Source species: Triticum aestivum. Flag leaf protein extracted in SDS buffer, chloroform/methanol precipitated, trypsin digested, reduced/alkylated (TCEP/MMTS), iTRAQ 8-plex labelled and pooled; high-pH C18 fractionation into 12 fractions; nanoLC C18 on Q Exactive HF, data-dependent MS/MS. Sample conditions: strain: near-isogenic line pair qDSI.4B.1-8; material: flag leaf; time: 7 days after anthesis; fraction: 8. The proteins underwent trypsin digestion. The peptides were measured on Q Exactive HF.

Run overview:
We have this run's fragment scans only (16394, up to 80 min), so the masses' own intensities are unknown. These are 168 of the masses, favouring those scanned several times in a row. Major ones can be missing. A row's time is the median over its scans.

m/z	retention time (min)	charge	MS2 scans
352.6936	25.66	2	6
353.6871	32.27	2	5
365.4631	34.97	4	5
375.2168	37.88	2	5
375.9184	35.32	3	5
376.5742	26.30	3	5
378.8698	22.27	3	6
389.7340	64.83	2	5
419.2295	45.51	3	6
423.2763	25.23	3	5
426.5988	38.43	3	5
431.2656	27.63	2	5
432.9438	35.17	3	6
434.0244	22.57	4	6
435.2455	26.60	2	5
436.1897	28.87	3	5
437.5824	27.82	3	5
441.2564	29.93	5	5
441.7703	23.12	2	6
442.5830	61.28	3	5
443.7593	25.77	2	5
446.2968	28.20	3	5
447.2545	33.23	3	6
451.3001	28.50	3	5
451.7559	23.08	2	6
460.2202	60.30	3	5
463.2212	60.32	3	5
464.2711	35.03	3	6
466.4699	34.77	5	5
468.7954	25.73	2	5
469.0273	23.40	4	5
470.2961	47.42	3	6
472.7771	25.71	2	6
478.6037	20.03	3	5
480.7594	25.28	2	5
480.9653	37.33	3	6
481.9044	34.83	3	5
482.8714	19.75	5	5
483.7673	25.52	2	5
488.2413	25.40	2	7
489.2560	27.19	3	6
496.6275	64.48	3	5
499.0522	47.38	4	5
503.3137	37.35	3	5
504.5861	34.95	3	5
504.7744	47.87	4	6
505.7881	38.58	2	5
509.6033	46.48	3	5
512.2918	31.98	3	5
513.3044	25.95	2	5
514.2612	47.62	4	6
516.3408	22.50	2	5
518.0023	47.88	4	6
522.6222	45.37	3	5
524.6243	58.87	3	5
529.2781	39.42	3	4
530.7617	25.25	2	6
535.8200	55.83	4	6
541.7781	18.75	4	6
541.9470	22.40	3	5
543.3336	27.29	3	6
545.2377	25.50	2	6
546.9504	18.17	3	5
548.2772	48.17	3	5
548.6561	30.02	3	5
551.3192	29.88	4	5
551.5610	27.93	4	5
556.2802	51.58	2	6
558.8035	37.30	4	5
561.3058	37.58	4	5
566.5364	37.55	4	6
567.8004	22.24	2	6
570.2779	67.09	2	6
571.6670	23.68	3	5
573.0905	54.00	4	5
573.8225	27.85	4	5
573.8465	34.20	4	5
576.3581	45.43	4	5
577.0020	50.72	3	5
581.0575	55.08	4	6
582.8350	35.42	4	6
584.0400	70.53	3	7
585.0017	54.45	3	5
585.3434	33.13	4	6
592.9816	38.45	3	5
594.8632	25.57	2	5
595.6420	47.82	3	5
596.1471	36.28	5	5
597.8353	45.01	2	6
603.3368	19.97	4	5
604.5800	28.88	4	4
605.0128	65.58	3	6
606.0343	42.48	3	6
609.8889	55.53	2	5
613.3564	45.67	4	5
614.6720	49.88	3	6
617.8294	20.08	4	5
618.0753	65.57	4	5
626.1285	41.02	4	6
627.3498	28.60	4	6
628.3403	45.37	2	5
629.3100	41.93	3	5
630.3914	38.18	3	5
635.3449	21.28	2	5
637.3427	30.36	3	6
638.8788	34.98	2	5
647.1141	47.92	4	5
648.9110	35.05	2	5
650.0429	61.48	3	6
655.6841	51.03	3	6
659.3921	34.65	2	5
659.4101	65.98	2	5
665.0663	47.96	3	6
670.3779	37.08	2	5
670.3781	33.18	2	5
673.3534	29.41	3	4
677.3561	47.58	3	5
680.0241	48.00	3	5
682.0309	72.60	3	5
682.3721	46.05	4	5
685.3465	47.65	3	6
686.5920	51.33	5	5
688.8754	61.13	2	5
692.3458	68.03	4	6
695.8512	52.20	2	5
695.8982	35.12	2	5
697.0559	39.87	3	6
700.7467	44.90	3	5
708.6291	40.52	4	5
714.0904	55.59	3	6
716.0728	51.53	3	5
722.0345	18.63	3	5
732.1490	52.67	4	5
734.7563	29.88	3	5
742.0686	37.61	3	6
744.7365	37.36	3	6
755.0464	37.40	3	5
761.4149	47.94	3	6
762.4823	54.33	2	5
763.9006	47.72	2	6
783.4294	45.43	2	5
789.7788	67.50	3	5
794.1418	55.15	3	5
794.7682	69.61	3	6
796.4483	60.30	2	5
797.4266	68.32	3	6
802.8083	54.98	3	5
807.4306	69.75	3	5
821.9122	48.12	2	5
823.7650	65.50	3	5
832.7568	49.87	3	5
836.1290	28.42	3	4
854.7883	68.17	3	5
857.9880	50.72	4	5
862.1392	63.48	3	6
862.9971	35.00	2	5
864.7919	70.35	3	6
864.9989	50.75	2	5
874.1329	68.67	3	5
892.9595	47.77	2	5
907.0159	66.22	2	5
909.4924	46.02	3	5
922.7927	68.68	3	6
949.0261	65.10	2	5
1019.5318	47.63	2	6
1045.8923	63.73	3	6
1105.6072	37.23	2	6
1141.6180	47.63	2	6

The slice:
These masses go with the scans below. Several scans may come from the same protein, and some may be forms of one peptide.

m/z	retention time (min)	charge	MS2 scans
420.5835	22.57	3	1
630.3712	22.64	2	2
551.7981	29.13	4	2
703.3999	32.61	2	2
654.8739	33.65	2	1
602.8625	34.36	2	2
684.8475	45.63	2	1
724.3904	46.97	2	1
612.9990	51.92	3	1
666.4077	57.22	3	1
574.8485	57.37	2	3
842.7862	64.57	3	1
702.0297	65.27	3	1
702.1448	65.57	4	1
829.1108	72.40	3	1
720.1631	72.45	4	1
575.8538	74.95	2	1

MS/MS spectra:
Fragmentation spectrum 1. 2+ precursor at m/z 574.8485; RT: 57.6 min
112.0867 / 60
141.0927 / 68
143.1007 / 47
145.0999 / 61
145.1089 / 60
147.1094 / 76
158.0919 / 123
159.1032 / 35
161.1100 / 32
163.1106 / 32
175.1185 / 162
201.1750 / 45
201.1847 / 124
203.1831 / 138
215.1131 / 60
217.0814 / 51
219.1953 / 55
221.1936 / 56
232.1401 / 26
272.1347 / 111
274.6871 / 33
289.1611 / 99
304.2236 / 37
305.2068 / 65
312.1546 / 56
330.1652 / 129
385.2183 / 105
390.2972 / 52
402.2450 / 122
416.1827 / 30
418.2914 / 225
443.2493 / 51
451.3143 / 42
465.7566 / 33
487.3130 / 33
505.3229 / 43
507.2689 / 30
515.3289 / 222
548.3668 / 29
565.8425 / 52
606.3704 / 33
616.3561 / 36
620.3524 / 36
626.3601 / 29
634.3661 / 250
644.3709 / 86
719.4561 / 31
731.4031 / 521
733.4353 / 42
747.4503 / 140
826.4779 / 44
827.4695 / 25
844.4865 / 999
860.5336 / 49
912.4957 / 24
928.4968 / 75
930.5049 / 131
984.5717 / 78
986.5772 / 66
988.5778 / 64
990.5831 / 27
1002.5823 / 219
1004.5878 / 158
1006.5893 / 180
Best match: (itraq8)-LSEILGGR (confidence 99%)
From: NAD(P)H-quinone oxidoreductase subunit S, chloroplastic (A0A3B5XW56)
Peak labels: 175.12: y1 +R; 232.14: y2 +G; 289.16: y3 +G; 402.25: y4 +L; 515.33: y5 +I; 644.37: y6 +E; 731.40: y7 +S; 418.29: b1 +(itraq8)-L; 505.32: b2 +S; 634.37: b3 +E; 747.45: b4 +I; 860.53: b5 +L; 158.09: y1-NH3; 215.11: y2-NH3; 272.13: y3-NH3; 385.22: y4-NH3; 626.36: y6-H2O; 487.31: b2-H2O; 616.36: b3-H2O; 390.30: a1; 606.37: a3; 719.46: a4; 565.84: precursor-H2O(2+); 217.08: int SE; 312.15: int SEI-H2O; 330.17: int SEI; 443.25: int SEIL; 112.09: imm. R-NH3

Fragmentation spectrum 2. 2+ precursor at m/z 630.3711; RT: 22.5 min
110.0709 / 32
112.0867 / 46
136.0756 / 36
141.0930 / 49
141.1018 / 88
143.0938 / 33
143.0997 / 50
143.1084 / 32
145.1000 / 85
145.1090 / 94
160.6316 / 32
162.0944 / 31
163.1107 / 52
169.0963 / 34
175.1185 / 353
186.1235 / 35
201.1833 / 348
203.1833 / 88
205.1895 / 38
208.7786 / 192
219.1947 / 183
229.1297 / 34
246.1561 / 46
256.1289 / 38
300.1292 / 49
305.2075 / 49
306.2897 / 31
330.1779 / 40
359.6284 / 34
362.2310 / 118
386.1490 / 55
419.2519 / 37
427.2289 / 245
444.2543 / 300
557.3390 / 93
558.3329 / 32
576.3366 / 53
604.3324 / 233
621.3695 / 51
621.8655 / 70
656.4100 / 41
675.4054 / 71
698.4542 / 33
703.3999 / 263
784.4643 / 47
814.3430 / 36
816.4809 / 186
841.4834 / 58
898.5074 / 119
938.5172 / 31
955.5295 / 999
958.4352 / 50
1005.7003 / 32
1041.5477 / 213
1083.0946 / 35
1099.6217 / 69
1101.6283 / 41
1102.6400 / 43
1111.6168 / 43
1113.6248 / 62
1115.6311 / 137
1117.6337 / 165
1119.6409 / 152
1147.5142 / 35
Best match: (itraq8)-GGGQVIPTAR (confidence 99%)
From: Tr-type G domain-containing protein (CFC21_041572, A0A9R1MB00)
Peak labels: 175.12: y1 +R; 246.16: y2 +A; 444.25: y4 +PT; 557.34: y5 +I; 656.41: y6 +V; 784.46: y7 +Q; 841.48: y8 +G; 898.51: y9 +G; 362.23: b1 +(itraq8)-G; 419.25: b2 +G; 604.33: b4 +GQ; 703.40: b5 +V; 816.48: b6 +I; 229.13: y2-NH3; 330.18: y3-NH3; 427.23: y4-NH3; 576.34: a4; 675.41: a5; 621.37: precursor-H2O(2+); 112.09: imm. R-NH3; 621.87: precursor-H2O(2+) 13C

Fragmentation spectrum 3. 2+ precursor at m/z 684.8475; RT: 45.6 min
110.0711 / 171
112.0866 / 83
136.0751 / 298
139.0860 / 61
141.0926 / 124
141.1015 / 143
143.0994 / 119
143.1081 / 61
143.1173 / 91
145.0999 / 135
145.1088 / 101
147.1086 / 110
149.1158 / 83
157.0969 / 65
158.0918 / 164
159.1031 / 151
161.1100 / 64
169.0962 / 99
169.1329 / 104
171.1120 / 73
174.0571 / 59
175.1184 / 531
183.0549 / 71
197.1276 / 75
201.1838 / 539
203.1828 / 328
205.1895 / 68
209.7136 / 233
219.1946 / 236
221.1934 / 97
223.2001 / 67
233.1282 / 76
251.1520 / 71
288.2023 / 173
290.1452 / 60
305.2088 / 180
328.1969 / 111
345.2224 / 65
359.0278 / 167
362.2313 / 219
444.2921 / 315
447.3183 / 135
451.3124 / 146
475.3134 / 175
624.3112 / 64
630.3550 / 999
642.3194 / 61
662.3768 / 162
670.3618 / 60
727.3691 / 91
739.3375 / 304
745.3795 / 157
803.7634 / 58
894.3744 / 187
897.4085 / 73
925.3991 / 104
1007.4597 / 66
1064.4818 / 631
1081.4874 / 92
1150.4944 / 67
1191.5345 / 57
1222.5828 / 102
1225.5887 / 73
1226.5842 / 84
Best match: (itraq8)-GLC(mmts)N(deam)GEVGIR (confidence 99%)
From: NAD(P)H-quinone oxidoreductase subunit S, chloroplastic (A0A3B5XW56)
Peak labels: 175.12: y1 +R; 288.20: y2 +I; 345.22: y3 +G; 444.29: y4 +V; 630.36: y6 +GE; 745.38: y7 +N(deam); 894.37: y8 +C(mmts); 1007.46: y9 +L; 362.23: b1 +(itraq8)-G; 475.31: b2 +L; 624.31: b3 +C(mmts); 739.34: b4 +N(deam); 925.40: b6 +GE; 1081.49: b8 +VG; 158.09: y1-NH3; 328.20: y3-NH3; 727.37: y7-H2O; 447.32: a2; 897.41: a6; 143.12: int GI-CO; 157.10: int VG; 171.11: int GI; 112.09: imm. R-NH3; 305.21: whole tag

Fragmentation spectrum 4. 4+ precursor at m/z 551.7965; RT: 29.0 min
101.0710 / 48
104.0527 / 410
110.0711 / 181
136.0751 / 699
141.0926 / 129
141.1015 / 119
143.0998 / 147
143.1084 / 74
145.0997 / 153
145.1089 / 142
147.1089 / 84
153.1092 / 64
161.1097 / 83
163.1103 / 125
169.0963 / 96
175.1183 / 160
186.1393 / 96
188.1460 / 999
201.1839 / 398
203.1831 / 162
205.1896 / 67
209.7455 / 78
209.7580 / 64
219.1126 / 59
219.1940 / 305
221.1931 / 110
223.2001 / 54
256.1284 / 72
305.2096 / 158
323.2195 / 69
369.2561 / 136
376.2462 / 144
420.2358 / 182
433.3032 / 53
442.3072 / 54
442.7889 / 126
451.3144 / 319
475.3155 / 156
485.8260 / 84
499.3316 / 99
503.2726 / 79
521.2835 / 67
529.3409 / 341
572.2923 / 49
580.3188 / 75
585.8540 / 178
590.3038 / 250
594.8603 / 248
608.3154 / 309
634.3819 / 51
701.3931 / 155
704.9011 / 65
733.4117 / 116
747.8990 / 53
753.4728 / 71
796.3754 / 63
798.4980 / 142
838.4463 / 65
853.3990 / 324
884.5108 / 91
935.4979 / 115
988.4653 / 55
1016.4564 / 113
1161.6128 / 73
Best match: (itraq8)-DTSMGGYMSSK(itraq8)K(itraq8) (confidence 90%)
From: Heat shock protein 90 (LOC100125696, F4Y594)
Peak labels: 451.31: y1 +K(itraq8); 442.31: y2(2+) +K(itraq8); 485.83: y3(2+) +S; 529.34: y4(2+) +S; 594.86: y5(2+) +M; 704.90: y7(2+) +GY; 733.41: y8(2+) +G; 420.24: b1 +(itraq8)-D; 521.28: b2 +T; 608.32: b3 +S; 796.38: b5 +MG; 853.40: b6 +G; 1016.46: b7 +Y; 433.30: y1-H2O; 585.85: y5-H2O(2+); 503.27: b2-H2O; 590.30: b3-H2O; 580.32: a3; 988.47: a7; 104.05: imm. M; 136.08: imm. Y; 305.21: whole tag

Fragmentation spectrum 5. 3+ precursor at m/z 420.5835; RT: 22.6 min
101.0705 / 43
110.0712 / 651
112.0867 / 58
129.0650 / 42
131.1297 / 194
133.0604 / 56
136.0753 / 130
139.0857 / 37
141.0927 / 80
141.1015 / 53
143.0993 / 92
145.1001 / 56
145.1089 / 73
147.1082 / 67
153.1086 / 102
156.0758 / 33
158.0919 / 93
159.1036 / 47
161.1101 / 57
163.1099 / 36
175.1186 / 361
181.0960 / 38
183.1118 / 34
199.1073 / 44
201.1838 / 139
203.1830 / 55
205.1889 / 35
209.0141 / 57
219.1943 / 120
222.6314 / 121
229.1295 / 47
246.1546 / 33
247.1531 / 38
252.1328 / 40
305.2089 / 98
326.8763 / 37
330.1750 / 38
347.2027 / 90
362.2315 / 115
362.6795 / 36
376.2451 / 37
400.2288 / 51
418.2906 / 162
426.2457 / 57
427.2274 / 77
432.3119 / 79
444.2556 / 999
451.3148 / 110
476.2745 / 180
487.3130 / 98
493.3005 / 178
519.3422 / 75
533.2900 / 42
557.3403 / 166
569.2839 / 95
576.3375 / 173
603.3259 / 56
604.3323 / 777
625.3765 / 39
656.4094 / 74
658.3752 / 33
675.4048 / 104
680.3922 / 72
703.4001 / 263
Same neutral mass as scan 2, in a different charge state and at about the same time. Shared peaks include that scan's b1, b4, b5, y1, y2, y4, y5 and y6.
Best match: (itraq8)-GGGQVIPTAR (confidence 99%)
From: Tr-type G domain-containing protein (CFC21_041572, A0A9R1MB00)
Peak labels: 175.12: y1 +R; 246.15: y2 +A; 347.20: y3 +T; 444.26: y4 +P; 222.63: y4(2+); 557.34: y5 +I; 656.41: y6 +V; 362.23: b1 +(itraq8)-G; 476.27: b3 +GG; 604.33: b4 +Q; 703.40: b5 +V; 158.09: y1-NH3; 229.13: y2-NH3; 330.18: y3-NH3; 426.25: y4-H2O; 427.23: y4-NH3; 576.34: a4; 675.40: a5; 181.10: int PT-H2O; 199.11: int PT; 101.07: imm. Q; 112.09: imm. R-NH3

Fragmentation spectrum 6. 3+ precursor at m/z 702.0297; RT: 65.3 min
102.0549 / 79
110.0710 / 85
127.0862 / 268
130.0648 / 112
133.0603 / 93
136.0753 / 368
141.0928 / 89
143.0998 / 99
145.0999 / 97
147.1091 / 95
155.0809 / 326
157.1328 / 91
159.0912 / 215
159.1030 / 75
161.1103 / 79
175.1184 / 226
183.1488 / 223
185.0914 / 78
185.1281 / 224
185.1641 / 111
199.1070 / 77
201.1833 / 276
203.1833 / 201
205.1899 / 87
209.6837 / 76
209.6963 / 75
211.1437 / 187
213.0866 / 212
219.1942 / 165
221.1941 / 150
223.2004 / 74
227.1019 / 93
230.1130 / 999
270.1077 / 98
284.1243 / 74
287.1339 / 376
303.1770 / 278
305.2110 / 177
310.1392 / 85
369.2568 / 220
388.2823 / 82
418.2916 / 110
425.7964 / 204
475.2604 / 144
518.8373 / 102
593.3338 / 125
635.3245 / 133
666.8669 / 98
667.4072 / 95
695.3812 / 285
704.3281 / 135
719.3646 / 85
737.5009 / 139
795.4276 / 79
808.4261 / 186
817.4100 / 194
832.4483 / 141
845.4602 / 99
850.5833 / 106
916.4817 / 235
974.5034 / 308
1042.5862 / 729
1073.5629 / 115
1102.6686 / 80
Best match: (itraq8)-K(itraq8)IWC(mmts)FGPETTGPN (confidence 99%)
From: Tr-type G domain-containing protein (CFC21_041572, A0A9R1MB00)
Peak labels: 133.06: y1 +N; 230.11: y2 +P; 287.13: y3 +G; 737.50: b1 +(itraq8)-K(itraq8); 369.26: b1(2+); 850.58: b2 +I; 425.80: b2(2+); 518.84: b3(2+) +W; 593.33: b4(2+) +C(mmts); 666.87: b5(2+) +F; 695.38: b6(2+) +G; 808.43: b8(2+) +PE; 213.09: y2-NH3; 270.11: y3-NH3; 284.12: int GPE; 102.05: imm. E; 159.09: imm. W; 305.21: whole tag

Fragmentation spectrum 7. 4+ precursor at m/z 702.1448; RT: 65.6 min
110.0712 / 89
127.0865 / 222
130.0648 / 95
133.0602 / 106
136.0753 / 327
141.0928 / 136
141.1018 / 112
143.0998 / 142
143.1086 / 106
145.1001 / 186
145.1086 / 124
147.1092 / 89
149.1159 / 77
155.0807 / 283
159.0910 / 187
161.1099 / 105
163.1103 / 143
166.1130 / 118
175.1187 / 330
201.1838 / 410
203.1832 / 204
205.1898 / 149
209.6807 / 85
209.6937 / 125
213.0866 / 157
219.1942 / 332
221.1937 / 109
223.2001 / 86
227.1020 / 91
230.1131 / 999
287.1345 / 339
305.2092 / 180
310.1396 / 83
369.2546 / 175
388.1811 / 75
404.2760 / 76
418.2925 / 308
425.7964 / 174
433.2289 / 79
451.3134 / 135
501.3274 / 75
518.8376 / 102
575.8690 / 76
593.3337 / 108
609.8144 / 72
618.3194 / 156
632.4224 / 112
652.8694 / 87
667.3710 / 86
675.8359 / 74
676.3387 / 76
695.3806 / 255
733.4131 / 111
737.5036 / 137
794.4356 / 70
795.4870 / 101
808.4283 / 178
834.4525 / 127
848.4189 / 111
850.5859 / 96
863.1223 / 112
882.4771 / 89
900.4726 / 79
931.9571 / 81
Best match: (itraq8)-ITLYLK(itraq8)DDQLEYLEERR (confidence 95%)
From: Heat shock protein 90 (LOC100125696, F4Y594)
Peak labels: 175.12: y1 +R; 166.11: y2(2+) +R; 433.23: y6(2+); 618.32: y9(2+) +QLE; 675.84: y10(2+) +D; 418.29: b1 +(itraq8)-I; 632.42: b3 +TL; 795.49: b4 +Y; 848.42: y6-NH3; 609.81: y9-NH3(2+); 501.33: b2-H2O; 136.08: imm. Y; 305.21: whole tag; 676.34: y10(2+) 13C

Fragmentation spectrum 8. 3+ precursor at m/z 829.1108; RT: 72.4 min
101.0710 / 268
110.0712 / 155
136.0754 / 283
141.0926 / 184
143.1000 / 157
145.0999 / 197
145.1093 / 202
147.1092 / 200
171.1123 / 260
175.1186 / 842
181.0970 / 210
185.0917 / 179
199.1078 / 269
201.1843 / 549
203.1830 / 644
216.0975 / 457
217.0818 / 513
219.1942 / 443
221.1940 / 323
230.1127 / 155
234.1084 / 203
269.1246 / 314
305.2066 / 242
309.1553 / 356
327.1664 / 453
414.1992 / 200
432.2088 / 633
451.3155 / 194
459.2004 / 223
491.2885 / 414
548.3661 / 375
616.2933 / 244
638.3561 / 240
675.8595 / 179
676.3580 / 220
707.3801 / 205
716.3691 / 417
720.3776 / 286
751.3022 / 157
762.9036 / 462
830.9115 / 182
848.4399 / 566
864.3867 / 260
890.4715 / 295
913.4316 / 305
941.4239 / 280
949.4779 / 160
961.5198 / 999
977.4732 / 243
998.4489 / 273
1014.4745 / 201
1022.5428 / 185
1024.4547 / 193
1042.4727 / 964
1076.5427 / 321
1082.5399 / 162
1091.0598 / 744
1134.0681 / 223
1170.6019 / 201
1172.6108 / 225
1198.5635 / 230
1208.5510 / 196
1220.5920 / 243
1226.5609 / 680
Best match: (ac)-MERYELLK(itraq8)DIGAGNFGVAR (confidence 99%)
From: a variant or close relative of non-specific serine/threonine protein kinase (LOC123071567, A0A9R1FN60)
Peak labels: 175.12: y1 +R; 720.38: y7; 848.44: y9 +GA; 961.52: y10 +I; 1076.54: y11 +D; 459.20: b3 +(ac)-MER; 751.30: b5 +YE; 864.39: b6 +L; 977.47: b7 +L; 762.90: b9(2+) +K(itraq8)D; 949.48: a7; 136.08: imm. Y

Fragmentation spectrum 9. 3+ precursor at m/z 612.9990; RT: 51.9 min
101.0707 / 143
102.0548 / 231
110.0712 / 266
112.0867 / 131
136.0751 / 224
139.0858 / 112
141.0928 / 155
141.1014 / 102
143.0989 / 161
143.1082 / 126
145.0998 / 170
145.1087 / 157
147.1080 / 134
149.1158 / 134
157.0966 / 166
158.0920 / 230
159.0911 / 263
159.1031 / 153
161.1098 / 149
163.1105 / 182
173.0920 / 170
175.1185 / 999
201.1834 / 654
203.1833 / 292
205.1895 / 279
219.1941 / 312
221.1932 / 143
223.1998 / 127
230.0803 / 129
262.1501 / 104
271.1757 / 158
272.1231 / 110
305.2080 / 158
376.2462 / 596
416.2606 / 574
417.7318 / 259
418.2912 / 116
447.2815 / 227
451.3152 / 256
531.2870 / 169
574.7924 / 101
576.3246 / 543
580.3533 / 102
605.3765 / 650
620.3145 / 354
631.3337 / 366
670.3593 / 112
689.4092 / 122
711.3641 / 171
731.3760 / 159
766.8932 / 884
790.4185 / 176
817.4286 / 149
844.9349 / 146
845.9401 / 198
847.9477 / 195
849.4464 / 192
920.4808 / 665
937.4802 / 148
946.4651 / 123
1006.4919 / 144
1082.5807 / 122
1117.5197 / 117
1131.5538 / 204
Best match: (itraq8)-AAELGQEFRDQLR (confidence 99%)
From: Ornithine aminotransferase (CFC21_067528, A0A9R1H9E4)
Peak labels: 175.12: y1 +R; 416.26: y3 +QL; 531.29: y4 +D; 417.73: y6(2+) +FR; 574.79: y9(2+) +GQE; 631.33: y10(2+) +L; 731.38: y12(2+) +AE; 376.25: b1 +(itraq8)-A; 447.28: b2 +A; 576.32: b3 +E; 689.41: b4 +L; 711.36: b10(2+); 158.09: y1-NH3; 271.18: y2-NH3; 670.36: y5-NH3; 817.43: y6-NH3; 946.47: y7-NH3; 1131.55: y9-NH3; 766.89: b11-NH3(2+); 101.07: imm. Q; 102.05: imm. E; 112.09: imm. R-NH3

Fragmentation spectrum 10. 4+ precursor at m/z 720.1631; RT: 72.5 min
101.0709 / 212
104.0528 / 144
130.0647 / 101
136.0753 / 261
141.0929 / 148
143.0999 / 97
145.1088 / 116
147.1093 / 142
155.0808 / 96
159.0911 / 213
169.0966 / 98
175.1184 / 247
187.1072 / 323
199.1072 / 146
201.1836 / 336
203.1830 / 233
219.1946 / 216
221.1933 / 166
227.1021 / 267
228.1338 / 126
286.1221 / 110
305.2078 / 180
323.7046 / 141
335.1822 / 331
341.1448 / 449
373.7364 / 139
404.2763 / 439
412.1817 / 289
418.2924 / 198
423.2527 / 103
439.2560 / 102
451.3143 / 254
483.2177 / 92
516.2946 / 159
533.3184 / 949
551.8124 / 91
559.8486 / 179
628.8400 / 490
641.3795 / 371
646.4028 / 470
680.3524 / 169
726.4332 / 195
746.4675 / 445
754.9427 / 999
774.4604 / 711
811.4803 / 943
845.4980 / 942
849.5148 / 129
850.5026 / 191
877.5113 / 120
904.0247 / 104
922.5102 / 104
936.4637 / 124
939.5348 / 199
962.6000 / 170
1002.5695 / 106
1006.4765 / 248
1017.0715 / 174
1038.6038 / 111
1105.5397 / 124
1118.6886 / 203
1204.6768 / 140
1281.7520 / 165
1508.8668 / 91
Best match: (itraq8)-VEIQAPENALGGIYGVLNQK(itraq8)R (confidence 99%)
From: Tr-type G domain-containing protein (CFC21_041572, A0A9R1MB00)
Peak labels: 175.12: y1 +R; 849.51: y4 +NQK(itraq8); 962.60: y5 +L; 1118.69: y7 +GV; 559.85: y7(2+); 1281.75: y8 +Y; 641.38: y8(2+); 726.43: y10(2+) +GI; 1508.87: y11 +G; 754.94: y11(2+); 811.48: y12(2+) +L; 904.02: y14(2+) +NA; 1017.07: y16(2+) +PE; 404.28: b1 +(itraq8)-V; 533.32: b2 +E; 646.40: b3 +I; 774.46: b4 +Q; 845.50: b5 +A; 746.47: a4; 169.10: int AP; 199.11: int PE-CO; 227.10: int PE; 228.13: int LN; 341.14: int PEN; 412.18: int APEN; 101.07: imm. Q; 136.08: imm. Y

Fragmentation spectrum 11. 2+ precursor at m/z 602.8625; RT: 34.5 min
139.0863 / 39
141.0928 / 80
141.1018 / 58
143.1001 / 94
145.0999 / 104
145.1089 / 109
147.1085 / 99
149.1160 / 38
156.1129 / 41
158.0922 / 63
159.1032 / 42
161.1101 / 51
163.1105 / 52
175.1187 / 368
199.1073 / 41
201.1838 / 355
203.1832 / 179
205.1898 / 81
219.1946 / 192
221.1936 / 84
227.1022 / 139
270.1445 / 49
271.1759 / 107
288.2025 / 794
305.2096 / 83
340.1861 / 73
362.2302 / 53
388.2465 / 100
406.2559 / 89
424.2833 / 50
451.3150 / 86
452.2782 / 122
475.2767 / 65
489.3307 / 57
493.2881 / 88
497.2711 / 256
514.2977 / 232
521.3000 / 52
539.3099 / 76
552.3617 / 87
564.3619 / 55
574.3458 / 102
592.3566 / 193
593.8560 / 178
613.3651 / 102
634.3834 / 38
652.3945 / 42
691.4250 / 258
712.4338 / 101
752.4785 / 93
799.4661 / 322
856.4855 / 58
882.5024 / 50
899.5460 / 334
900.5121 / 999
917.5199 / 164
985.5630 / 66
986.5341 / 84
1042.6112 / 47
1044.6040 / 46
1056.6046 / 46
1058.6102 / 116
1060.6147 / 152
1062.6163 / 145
Best match: (itraq8)-TSVVPEIR (confidence 99%)
From: glycerophosphodiester phosphodiesterase (LOC123164104, A0A3B6TI91)
Peak labels: 175.12: y1 +R; 288.20: y2 +I; 514.30: y4 +PE; 613.37: y5 +V; 712.43: y6 +V; 799.47: y7 +S; 406.26: b1 +(itraq8)-T; 493.29: b2 +S; 592.36: b3 +V; 691.43: b4 +V; 917.52: b6 +PE; 158.09: y1-NH3; 271.18: y2-NH3; 497.27: y4-NH3; 475.28: b2-H2O; 574.35: b3-H2O; 564.36: a3; 593.86: precursor-H2O(2+); 199.11: int PE-CO; 227.10: int PE; 340.19: int PEI; 305.21: whole tag

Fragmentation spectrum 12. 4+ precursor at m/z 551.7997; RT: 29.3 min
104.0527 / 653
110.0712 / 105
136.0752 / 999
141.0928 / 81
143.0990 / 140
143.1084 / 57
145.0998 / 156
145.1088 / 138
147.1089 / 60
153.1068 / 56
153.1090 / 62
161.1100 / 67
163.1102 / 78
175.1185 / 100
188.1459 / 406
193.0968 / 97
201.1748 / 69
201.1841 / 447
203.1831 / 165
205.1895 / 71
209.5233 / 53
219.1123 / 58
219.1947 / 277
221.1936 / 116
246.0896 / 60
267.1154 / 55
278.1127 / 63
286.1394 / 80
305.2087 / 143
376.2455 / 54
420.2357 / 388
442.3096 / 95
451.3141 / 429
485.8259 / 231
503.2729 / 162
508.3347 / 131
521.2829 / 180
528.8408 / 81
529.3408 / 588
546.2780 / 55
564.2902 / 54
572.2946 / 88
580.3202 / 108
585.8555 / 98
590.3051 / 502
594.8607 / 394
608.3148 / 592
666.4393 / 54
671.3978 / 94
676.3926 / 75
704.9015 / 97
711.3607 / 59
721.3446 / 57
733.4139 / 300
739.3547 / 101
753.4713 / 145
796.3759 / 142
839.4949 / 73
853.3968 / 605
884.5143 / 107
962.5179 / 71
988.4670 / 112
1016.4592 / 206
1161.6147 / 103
Same precursor as scan 4 and at about the same time. The peaks in common include that scan's b7, y1, y2(2+), y3(2+), y4(2+), y5(2+), y7(2+) and y8(2+).
Best match: (itraq8)-DTSMGGYMSSK(itraq8)K(itraq8) (confidence 99%)
From: Heat shock protein 90 (LOC100125696, F4Y594)
Peak labels: 451.31: y1 +K(itraq8); 442.31: y2(2+) +K(itraq8); 485.83: y3(2+) +S; 529.34: y4(2+) +S; 594.86: y5(2+) +M; 676.39: y6(2+) +Y; 704.90: y7(2+) +G; 733.41: y8(2+) +G; 420.24: b1 +(itraq8)-D; 521.28: b2 +T; 608.31: b3 +S; 739.35: b4 +M; 796.38: b5 +G; 853.40: b6 +G; 1016.46: b7 +Y; 585.86: y5-H2O(2+); 503.27: b2-H2O; 590.31: b3-H2O; 721.34: b4-H2O; 580.32: a3; 711.36: a4; 988.47: a7; 246.09: int MGG; 278.11: int GGY; 104.05: imm. M; 136.08: imm. Y; 305.21: whole tag

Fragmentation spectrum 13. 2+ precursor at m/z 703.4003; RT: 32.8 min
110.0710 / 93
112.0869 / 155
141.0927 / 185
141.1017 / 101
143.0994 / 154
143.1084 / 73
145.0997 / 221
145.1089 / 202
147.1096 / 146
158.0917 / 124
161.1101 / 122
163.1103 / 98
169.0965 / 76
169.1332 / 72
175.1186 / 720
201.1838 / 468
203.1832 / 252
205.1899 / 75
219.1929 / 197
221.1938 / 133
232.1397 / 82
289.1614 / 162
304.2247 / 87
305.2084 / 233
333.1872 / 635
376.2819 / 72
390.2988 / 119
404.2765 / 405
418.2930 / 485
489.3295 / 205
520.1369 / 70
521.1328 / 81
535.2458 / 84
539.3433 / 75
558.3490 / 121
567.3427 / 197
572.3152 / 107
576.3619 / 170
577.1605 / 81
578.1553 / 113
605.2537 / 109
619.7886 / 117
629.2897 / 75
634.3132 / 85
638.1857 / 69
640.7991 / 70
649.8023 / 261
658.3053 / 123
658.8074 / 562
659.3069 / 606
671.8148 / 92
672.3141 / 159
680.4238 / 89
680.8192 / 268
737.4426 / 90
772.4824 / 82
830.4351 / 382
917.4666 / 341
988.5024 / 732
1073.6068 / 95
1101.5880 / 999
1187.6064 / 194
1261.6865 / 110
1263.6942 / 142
Best match: (itraq8)-LASPVVSDASR (confidence 99%)
From: Rhodanese domain-containing protein (LOC123138125, A0A3B6PRC4)
Peak labels: 175.12: y1 +R; 333.19: y3 +AS; 535.25: y5 +SD; 634.31: y6 +V; 830.44: y8 +PV; 917.47: y9 +S; 988.50: y10 +A; 418.29: b1 +(itraq8)-L; 489.33: b2 +A; 576.36: b3 +S; 772.48: b5 +PV; 1073.61: b8 +VSD; 158.09: y1-NH3; 558.35: b3-H2O; 390.30: a1; 112.09: imm. R-NH3

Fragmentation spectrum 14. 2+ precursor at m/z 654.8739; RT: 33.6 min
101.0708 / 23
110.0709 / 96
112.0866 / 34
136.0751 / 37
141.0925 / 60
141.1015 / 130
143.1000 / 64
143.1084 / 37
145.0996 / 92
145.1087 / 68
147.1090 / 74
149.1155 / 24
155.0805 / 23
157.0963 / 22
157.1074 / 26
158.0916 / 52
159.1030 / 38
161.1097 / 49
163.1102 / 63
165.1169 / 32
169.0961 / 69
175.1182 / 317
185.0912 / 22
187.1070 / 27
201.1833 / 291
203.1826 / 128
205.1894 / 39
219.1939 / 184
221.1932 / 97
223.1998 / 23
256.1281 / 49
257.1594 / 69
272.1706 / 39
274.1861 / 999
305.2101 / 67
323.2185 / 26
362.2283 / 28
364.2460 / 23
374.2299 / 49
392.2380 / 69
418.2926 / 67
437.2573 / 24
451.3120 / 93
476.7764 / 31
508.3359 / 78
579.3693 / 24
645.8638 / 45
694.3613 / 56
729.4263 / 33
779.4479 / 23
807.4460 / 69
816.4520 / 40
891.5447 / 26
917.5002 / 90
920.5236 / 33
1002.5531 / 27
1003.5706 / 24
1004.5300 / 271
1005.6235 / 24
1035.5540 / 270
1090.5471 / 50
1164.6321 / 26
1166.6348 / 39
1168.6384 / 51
Best match: (itraq8)-STSGGLLDVR (confidence 99%)
From: threonine synthase (CFC21_041868, A0A9R1JUP4)
Peak labels: 175.12: y1 +R; 274.19: y2 +V; 729.43: y7; 816.45: y8 +S; 917.50: y9 +T; 392.24: b1 +(itraq8)-S; 694.36: b5; 807.45: b6 +L; 920.52: b7 +L; 1035.55: b8 +D; 157.11: y1-H2O; 158.09: y1-NH3; 257.16: y2-NH3; 364.25: a1; 779.45: a6; 645.86: precursor-H2O(2+); 112.09: imm. R-NH3; 305.21: whole tag

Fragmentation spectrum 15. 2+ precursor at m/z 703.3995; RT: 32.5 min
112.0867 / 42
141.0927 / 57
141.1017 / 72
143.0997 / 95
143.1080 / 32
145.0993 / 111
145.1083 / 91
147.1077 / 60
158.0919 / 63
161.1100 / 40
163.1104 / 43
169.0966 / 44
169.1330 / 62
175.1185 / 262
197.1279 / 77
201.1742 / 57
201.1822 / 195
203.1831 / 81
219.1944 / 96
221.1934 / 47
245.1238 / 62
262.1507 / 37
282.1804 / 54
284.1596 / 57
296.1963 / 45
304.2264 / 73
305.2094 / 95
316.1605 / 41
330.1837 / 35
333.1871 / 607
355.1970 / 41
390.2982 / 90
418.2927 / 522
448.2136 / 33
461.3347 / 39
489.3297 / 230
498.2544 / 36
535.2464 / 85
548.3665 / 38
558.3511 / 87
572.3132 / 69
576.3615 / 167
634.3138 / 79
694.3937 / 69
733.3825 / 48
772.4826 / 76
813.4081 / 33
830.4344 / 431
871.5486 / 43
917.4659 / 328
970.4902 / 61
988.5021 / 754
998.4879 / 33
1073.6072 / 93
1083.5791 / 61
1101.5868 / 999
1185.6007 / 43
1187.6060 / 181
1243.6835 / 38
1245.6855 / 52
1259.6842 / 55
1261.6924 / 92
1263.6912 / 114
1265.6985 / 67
Same precursor as scan 13 and at about the same time. Shared peaks include scan 13's b8, y1, y3, y5, y6, y8, y9 and y10.
Best match: (itraq8)-LASPVVSDASR (confidence 99%)
From: Rhodanese domain-containing protein (LOC123138125, A0A3B6PRC4)
Peak labels: 175.12: y1 +R; 262.15: y2 +S; 333.19: y3 +A; 448.21: y4 +D; 535.25: y5 +S; 634.31: y6 +V; 733.38: y7 +V; 830.43: y8 +P; 917.47: y9 +S; 988.50: y10 +A; 418.29: b1 +(itraq8)-L; 489.33: b2 +A; 576.36: b3 +S; 772.48: b5 +PV; 871.55: b6 +V; 1073.61: b8 +SD; 158.09: y1-NH3; 245.12: y2-NH3; 316.16: y3-NH3; 813.41: y8-NH3; 970.49: y10-H2O; 558.35: b3-H2O; 390.30: a1; 461.33: a2; 548.37: a3; 694.39: precursor-H2O(2+); 169.13: int PV-CO; 197.13: int PV; 284.16: int SPV; 296.20: int PVV; 355.20: int ASPV; 498.25: int PVVSD; 112.09: imm. R-NH3; 305.21: whole tag

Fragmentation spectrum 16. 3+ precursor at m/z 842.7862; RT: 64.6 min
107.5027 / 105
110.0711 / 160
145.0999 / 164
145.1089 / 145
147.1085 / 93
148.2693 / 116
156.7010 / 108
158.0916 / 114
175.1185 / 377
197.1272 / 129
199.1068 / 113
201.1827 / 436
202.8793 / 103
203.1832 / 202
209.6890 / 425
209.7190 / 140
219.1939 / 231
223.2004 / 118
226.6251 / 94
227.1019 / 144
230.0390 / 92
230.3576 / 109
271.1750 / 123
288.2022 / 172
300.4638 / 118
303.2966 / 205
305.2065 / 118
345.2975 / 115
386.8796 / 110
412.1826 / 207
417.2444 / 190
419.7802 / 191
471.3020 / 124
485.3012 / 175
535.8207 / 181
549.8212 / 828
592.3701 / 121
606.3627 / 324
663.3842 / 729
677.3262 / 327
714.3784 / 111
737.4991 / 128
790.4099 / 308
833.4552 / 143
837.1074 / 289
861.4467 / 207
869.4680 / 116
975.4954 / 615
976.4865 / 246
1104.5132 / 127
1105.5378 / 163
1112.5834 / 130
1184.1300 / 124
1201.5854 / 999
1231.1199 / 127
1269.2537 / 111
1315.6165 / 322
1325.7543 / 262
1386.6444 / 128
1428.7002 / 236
Best match: (itraq8)-K(itraq8)TMEINPENAIMEELR (confidence 99%)
From: Heat shock protein 90 (LOC100125696, F4Y594)
Peak labels: 175.12: y1 +R; 288.20: y2 +L; 417.24: y3 +E; 677.33: y5 +ME; 790.41: y6 +I; 861.45: y7 +A; 975.50: y8 +N; 1201.59: y10 +PE; 1315.62: y11 +N; 1428.70: y12 +I; 737.50: b1 +(itraq8)-K(itraq8); 419.78: b2(2+) +T; 485.30: b3(2+) +M; 549.82: b4(2+) +E; 606.36: b5(2+) +I; 1325.75: b6 +N; 663.38: b6(2+); 833.46: b9(2+) +PEN; 158.09: y1-NH3; 271.18: y2-NH3; 837.11: precursor-NH3(3+); 199.11: int PE-CO; 227.10: int PE; 412.18: int PENA

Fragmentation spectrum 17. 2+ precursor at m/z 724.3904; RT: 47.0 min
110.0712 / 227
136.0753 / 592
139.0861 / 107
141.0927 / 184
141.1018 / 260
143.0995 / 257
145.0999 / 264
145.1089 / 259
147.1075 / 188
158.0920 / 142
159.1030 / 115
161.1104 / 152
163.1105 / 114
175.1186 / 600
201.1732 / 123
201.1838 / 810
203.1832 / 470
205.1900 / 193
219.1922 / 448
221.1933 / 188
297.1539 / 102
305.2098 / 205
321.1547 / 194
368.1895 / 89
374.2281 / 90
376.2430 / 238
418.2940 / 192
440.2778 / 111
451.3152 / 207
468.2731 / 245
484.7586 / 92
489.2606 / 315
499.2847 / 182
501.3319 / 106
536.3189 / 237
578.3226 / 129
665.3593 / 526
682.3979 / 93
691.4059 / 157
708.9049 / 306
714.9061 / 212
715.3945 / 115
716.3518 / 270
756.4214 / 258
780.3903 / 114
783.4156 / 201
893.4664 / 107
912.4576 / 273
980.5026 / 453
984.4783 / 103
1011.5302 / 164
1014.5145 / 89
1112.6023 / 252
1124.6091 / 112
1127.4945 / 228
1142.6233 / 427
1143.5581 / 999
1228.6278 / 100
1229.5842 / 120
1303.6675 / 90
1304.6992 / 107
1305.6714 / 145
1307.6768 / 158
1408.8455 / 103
Best match: (itraq8)-YSLDEVVYR (confidence 99%)
From: threonine synthase (CFC21_041868, A0A9R1JUP4)
Peak labels: 175.12: y1 +R; 536.32: y4 +VVY; 665.36: y5 +E; 780.39: y6 +D; 893.47: y7 +L; 980.50: y8 +S; 468.27: b1 +(itraq8)-Y; 783.42: b4 +SLD; 912.46: b5 +E; 1011.53: b6 +V; 158.09: y1-NH3; 321.15: y2-NH3; 440.28: a1; 136.08: imm. Y; 305.21: whole tag

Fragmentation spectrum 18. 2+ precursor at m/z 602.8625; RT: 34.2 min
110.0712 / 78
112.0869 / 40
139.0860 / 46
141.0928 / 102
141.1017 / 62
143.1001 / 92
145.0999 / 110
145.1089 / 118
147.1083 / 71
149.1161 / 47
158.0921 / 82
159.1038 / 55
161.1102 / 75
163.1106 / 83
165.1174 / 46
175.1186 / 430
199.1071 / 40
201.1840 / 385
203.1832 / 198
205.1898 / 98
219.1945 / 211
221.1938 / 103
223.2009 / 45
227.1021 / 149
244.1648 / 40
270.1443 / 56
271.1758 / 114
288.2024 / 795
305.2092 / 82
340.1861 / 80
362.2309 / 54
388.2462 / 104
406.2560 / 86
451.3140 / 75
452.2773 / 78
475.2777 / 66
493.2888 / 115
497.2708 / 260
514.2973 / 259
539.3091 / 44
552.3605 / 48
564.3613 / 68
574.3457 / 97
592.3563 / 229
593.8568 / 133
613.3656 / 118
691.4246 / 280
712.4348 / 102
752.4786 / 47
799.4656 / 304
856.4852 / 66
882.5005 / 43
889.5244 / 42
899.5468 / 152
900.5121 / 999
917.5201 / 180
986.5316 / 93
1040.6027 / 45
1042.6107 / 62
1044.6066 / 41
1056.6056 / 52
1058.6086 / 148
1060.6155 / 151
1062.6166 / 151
Same precursor as scan 11 and at about the same time. Shared peaks include scan 11's b4, b6, y1, y2, y4, y5, y6 and y7.
Best match: (itraq8)-TSVVPEIR (confidence 99%)
From: glycerophosphodiester phosphodiesterase (LOC123164104, A0A3B6TI91)
Peak labels: 175.12: y1 +R; 288.20: y2 +I; 514.30: y4 +PE; 613.37: y5 +V; 712.43: y6 +V; 799.47: y7 +S; 406.26: b1 +(itraq8)-T; 493.29: b2 +S; 592.36: b3 +V; 691.42: b4 +V; 917.52: b6 +PE; 158.09: y1-NH3; 271.18: y2-NH3; 497.27: y4-NH3; 475.28: b2-H2O; 574.35: b3-H2O; 564.36: a3; 889.52: a6; 593.86: precursor-H2O(2+); 199.11: int PE-CO; 227.10: int PE; 340.19: int PEI; 112.09: imm. R-NH3

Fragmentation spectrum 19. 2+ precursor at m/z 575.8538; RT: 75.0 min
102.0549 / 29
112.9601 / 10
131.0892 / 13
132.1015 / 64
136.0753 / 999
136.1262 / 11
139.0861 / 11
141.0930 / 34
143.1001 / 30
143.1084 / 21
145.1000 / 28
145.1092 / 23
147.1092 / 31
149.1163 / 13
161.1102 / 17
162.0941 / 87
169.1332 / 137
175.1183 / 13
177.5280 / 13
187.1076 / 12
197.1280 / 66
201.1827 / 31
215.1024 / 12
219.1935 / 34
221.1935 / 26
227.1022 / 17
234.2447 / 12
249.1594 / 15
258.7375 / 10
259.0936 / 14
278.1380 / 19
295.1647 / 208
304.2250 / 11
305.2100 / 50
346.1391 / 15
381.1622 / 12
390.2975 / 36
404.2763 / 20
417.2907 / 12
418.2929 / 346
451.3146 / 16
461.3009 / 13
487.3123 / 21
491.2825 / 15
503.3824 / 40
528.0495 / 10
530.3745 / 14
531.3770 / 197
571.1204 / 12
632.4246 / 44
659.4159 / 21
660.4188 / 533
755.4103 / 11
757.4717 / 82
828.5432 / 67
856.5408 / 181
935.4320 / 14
Best match: (itraq8)-LLEPVYL (confidence 98%)
From: Tr-type G domain-containing protein (CFC21_041572, A0A9R1MB00)
Peak labels: 132.10: y1 +L; 295.16: y2 +Y; 491.28: y4 +PV; 418.29: b1 +(itraq8)-L; 531.38: b2 +L; 660.42: b3 +E; 757.47: b4 +P; 856.54: b5 +V; 390.30: a1; 503.38: a2; 632.42: a3; 828.54: a5; 169.13: int PV-CO; 197.13: int PV; 227.10: int EP; 102.05: imm. E; 136.08: imm. Y; 305.21: whole tag

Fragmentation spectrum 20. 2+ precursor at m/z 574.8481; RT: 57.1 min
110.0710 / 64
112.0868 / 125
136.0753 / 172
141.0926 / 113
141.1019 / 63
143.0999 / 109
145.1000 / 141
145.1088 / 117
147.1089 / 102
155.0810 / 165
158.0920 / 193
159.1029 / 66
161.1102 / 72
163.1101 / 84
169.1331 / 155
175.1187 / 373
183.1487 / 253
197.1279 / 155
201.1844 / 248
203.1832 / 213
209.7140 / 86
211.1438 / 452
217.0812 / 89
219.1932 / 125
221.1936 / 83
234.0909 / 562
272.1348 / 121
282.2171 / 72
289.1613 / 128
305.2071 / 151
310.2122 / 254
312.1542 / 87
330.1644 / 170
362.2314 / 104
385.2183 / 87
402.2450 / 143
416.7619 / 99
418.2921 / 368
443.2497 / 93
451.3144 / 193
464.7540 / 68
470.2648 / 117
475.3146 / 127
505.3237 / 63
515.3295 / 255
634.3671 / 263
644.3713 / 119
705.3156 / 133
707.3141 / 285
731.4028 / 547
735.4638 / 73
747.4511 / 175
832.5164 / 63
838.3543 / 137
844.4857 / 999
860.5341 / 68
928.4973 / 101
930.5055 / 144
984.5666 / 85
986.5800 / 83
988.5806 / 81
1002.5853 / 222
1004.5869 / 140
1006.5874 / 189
The same precursor as scan 1. The peaks in common include that scan's b4, b5, y1, y3, y4, y5, y6 and y7.
Best match: (itraq8)-LSEILGGR (confidence 99%)
From: NAD(P)H-quinone oxidoreductase subunit S, chloroplastic (A0A3B5XW56)
Peak labels: 175.12: y1 +R; 289.16: y3 +GG; 402.25: y4 +L; 515.33: y5 +I; 644.37: y6 +E; 731.40: y7 +S; 418.29: b1 +(itraq8)-L; 505.32: b2 +S; 634.37: b3 +E; 747.45: b4 +I; 860.53: b5 +L; 158.09: y1-NH3; 272.13: y3-NH3; 385.22: y4-NH3; 312.15: int SEI-H2O; 330.16: int SEI; 443.25: int SEIL; 112.09: imm. R-NH3

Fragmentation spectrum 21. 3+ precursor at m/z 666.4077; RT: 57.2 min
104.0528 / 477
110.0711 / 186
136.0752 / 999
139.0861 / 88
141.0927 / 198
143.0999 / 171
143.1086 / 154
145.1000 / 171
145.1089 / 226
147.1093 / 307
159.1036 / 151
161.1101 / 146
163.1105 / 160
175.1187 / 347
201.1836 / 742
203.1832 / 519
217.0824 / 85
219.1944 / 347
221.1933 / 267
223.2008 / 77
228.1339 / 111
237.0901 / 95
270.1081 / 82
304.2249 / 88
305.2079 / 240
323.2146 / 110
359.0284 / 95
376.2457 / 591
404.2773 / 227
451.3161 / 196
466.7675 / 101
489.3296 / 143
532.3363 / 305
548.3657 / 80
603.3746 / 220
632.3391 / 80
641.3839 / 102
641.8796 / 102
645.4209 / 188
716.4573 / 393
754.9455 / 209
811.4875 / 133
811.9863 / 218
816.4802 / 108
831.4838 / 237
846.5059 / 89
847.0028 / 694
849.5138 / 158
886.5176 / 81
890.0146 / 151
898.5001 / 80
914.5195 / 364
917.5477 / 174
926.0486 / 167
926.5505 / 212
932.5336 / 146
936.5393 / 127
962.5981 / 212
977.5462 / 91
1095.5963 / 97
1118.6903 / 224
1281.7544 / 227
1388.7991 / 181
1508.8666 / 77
Relative to scan 10, this peptide measures about 880.42 Da lighter. The peaks in common include that scan's y4, y5, y7, y8, y8(2+), y11, y11(2+) and y12(2+).
Best match: (itraq8)-ALGGIYGVLNQK(itraq8)R (confidence 99%)
From: Tr-type G domain-containing protein (CFC21_041572, A0A9R1MB00)
Peak labels: 175.12: y1 +R; 849.51: y4 +NQK(itraq8); 962.60: y5 +L; 1118.69: y7 +GV; 1281.75: y8 +Y; 641.38: y8(2+); 1508.87: y11 +GGI; 754.95: y11(2+); 811.49: y12(2+) +L; 376.25: b1 +(itraq8)-A; 489.33: b2 +L; 603.37: b4 +GG; 716.46: b5 +I; 936.54: b7 +YG; 228.13: int LGG; 136.08: imm. Y; 641.88: y8(2+) 13C; 811.99: y12(2+) 13C

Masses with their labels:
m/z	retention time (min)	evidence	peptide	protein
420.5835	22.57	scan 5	(itraq8)-GGGQVIPTAR	Tr-type G domain-containing protein (A0A9R1MB00)
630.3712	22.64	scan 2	(itraq8)-GGGQVIPTAR	Tr-type G domain-containing protein (A0A9R1MB00)
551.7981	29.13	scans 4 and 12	(itraq8)-DTSMGGYMSSK(itraq8)K(itraq8)	Heat shock protein 90 (F4Y594)
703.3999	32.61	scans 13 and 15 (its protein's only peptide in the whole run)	(itraq8)-LASPVVSDASR	Rhodanese domain-containing protein (A0A3B6PRC4) (rests on one peptide)
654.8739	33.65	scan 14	(itraq8)-STSGGLLDVR	threonine synthase (A0A9R1JUP4)
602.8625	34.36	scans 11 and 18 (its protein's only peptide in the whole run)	(itraq8)-TSVVPEIR	glycerophosphodiester phosphodiesterase (A0A3B6TI91) (rests on one peptide)
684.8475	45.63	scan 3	(itraq8)-GLC(mmts)N(deam)GEVGIR	NAD(P)H-quinone oxidoreductase subunit S, chloroplastic (A0A3B5XW56)
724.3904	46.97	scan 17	(itraq8)-YSLDEVVYR	threonine synthase (A0A9R1JUP4)
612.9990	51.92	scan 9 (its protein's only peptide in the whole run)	(itraq8)-AAELGQEFRDQLR	Ornithine aminotransferase (A0A9R1H9E4) (rests on one peptide)
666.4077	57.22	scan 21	(itraq8)-ALGGIYGVLNQK(itraq8)R	Tr-type G domain-containing protein (A0A9R1MB00)
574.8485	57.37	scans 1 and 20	(itraq8)-LSEILGGR	NAD(P)H-quinone oxidoreductase subunit S, chloroplastic (A0A3B5XW56)
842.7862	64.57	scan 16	(itraq8)-K(itraq8)TMEINPENAIMEELR	Heat shock protein 90 (F4Y594)
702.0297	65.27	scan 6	(itraq8)-K(itraq8)IWC(mmts)FGPETTGPN	Tr-type G domain-containing protein (A0A9R1MB00)
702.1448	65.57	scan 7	(itraq8)-ITLYLK(itraq8)DDQLEYLEERR	Heat shock protein 90 (F4Y594)
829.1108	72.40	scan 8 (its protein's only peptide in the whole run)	(ac)-MERYELLK(itraq8)DIGAGNFGVAR	a variant or close relative of non-specific serine/threonine protein kinase (A0A9R1FN60) (rests on one peptide)
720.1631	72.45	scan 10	(itraq8)-VEIQAPENALGGIYGVLNQK(itraq8)R	Tr-type G domain-containing protein (A0A9R1MB00)
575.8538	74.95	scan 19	(itraq8)-LLEPVYL	Tr-type G domain-containing protein (A0A9R1MB00)

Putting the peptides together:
- Scans 1, 3 and 20: 2 peptides of NAD(P)H-quinone oxidoreductase subunit S, chloroplastic (A0A3B5XW56). These scans cover residues 34-51 of its 239 residues.
- Scans 2, 5, 6, 10, 19 and 21: 5 peptides of Tr-type G domain-containing protein (CFC21_041572, A0A9R1MB00). These scans cover residues 633-645, 702-711 and 725-752 of its 843 residues.
- Scans 4, 7, 12 and 16: 3 peptides of Heat shock protein 90 (LOC100125696, F4Y594). These scans cover residues 175-191 and 594-620 of its 700 residues.
- Scans 14 and 17: 2 peptides of threonine synthase (CFC21_041868, A0A9R1JUP4). These scans cover residues 101-119 of its 532 residues.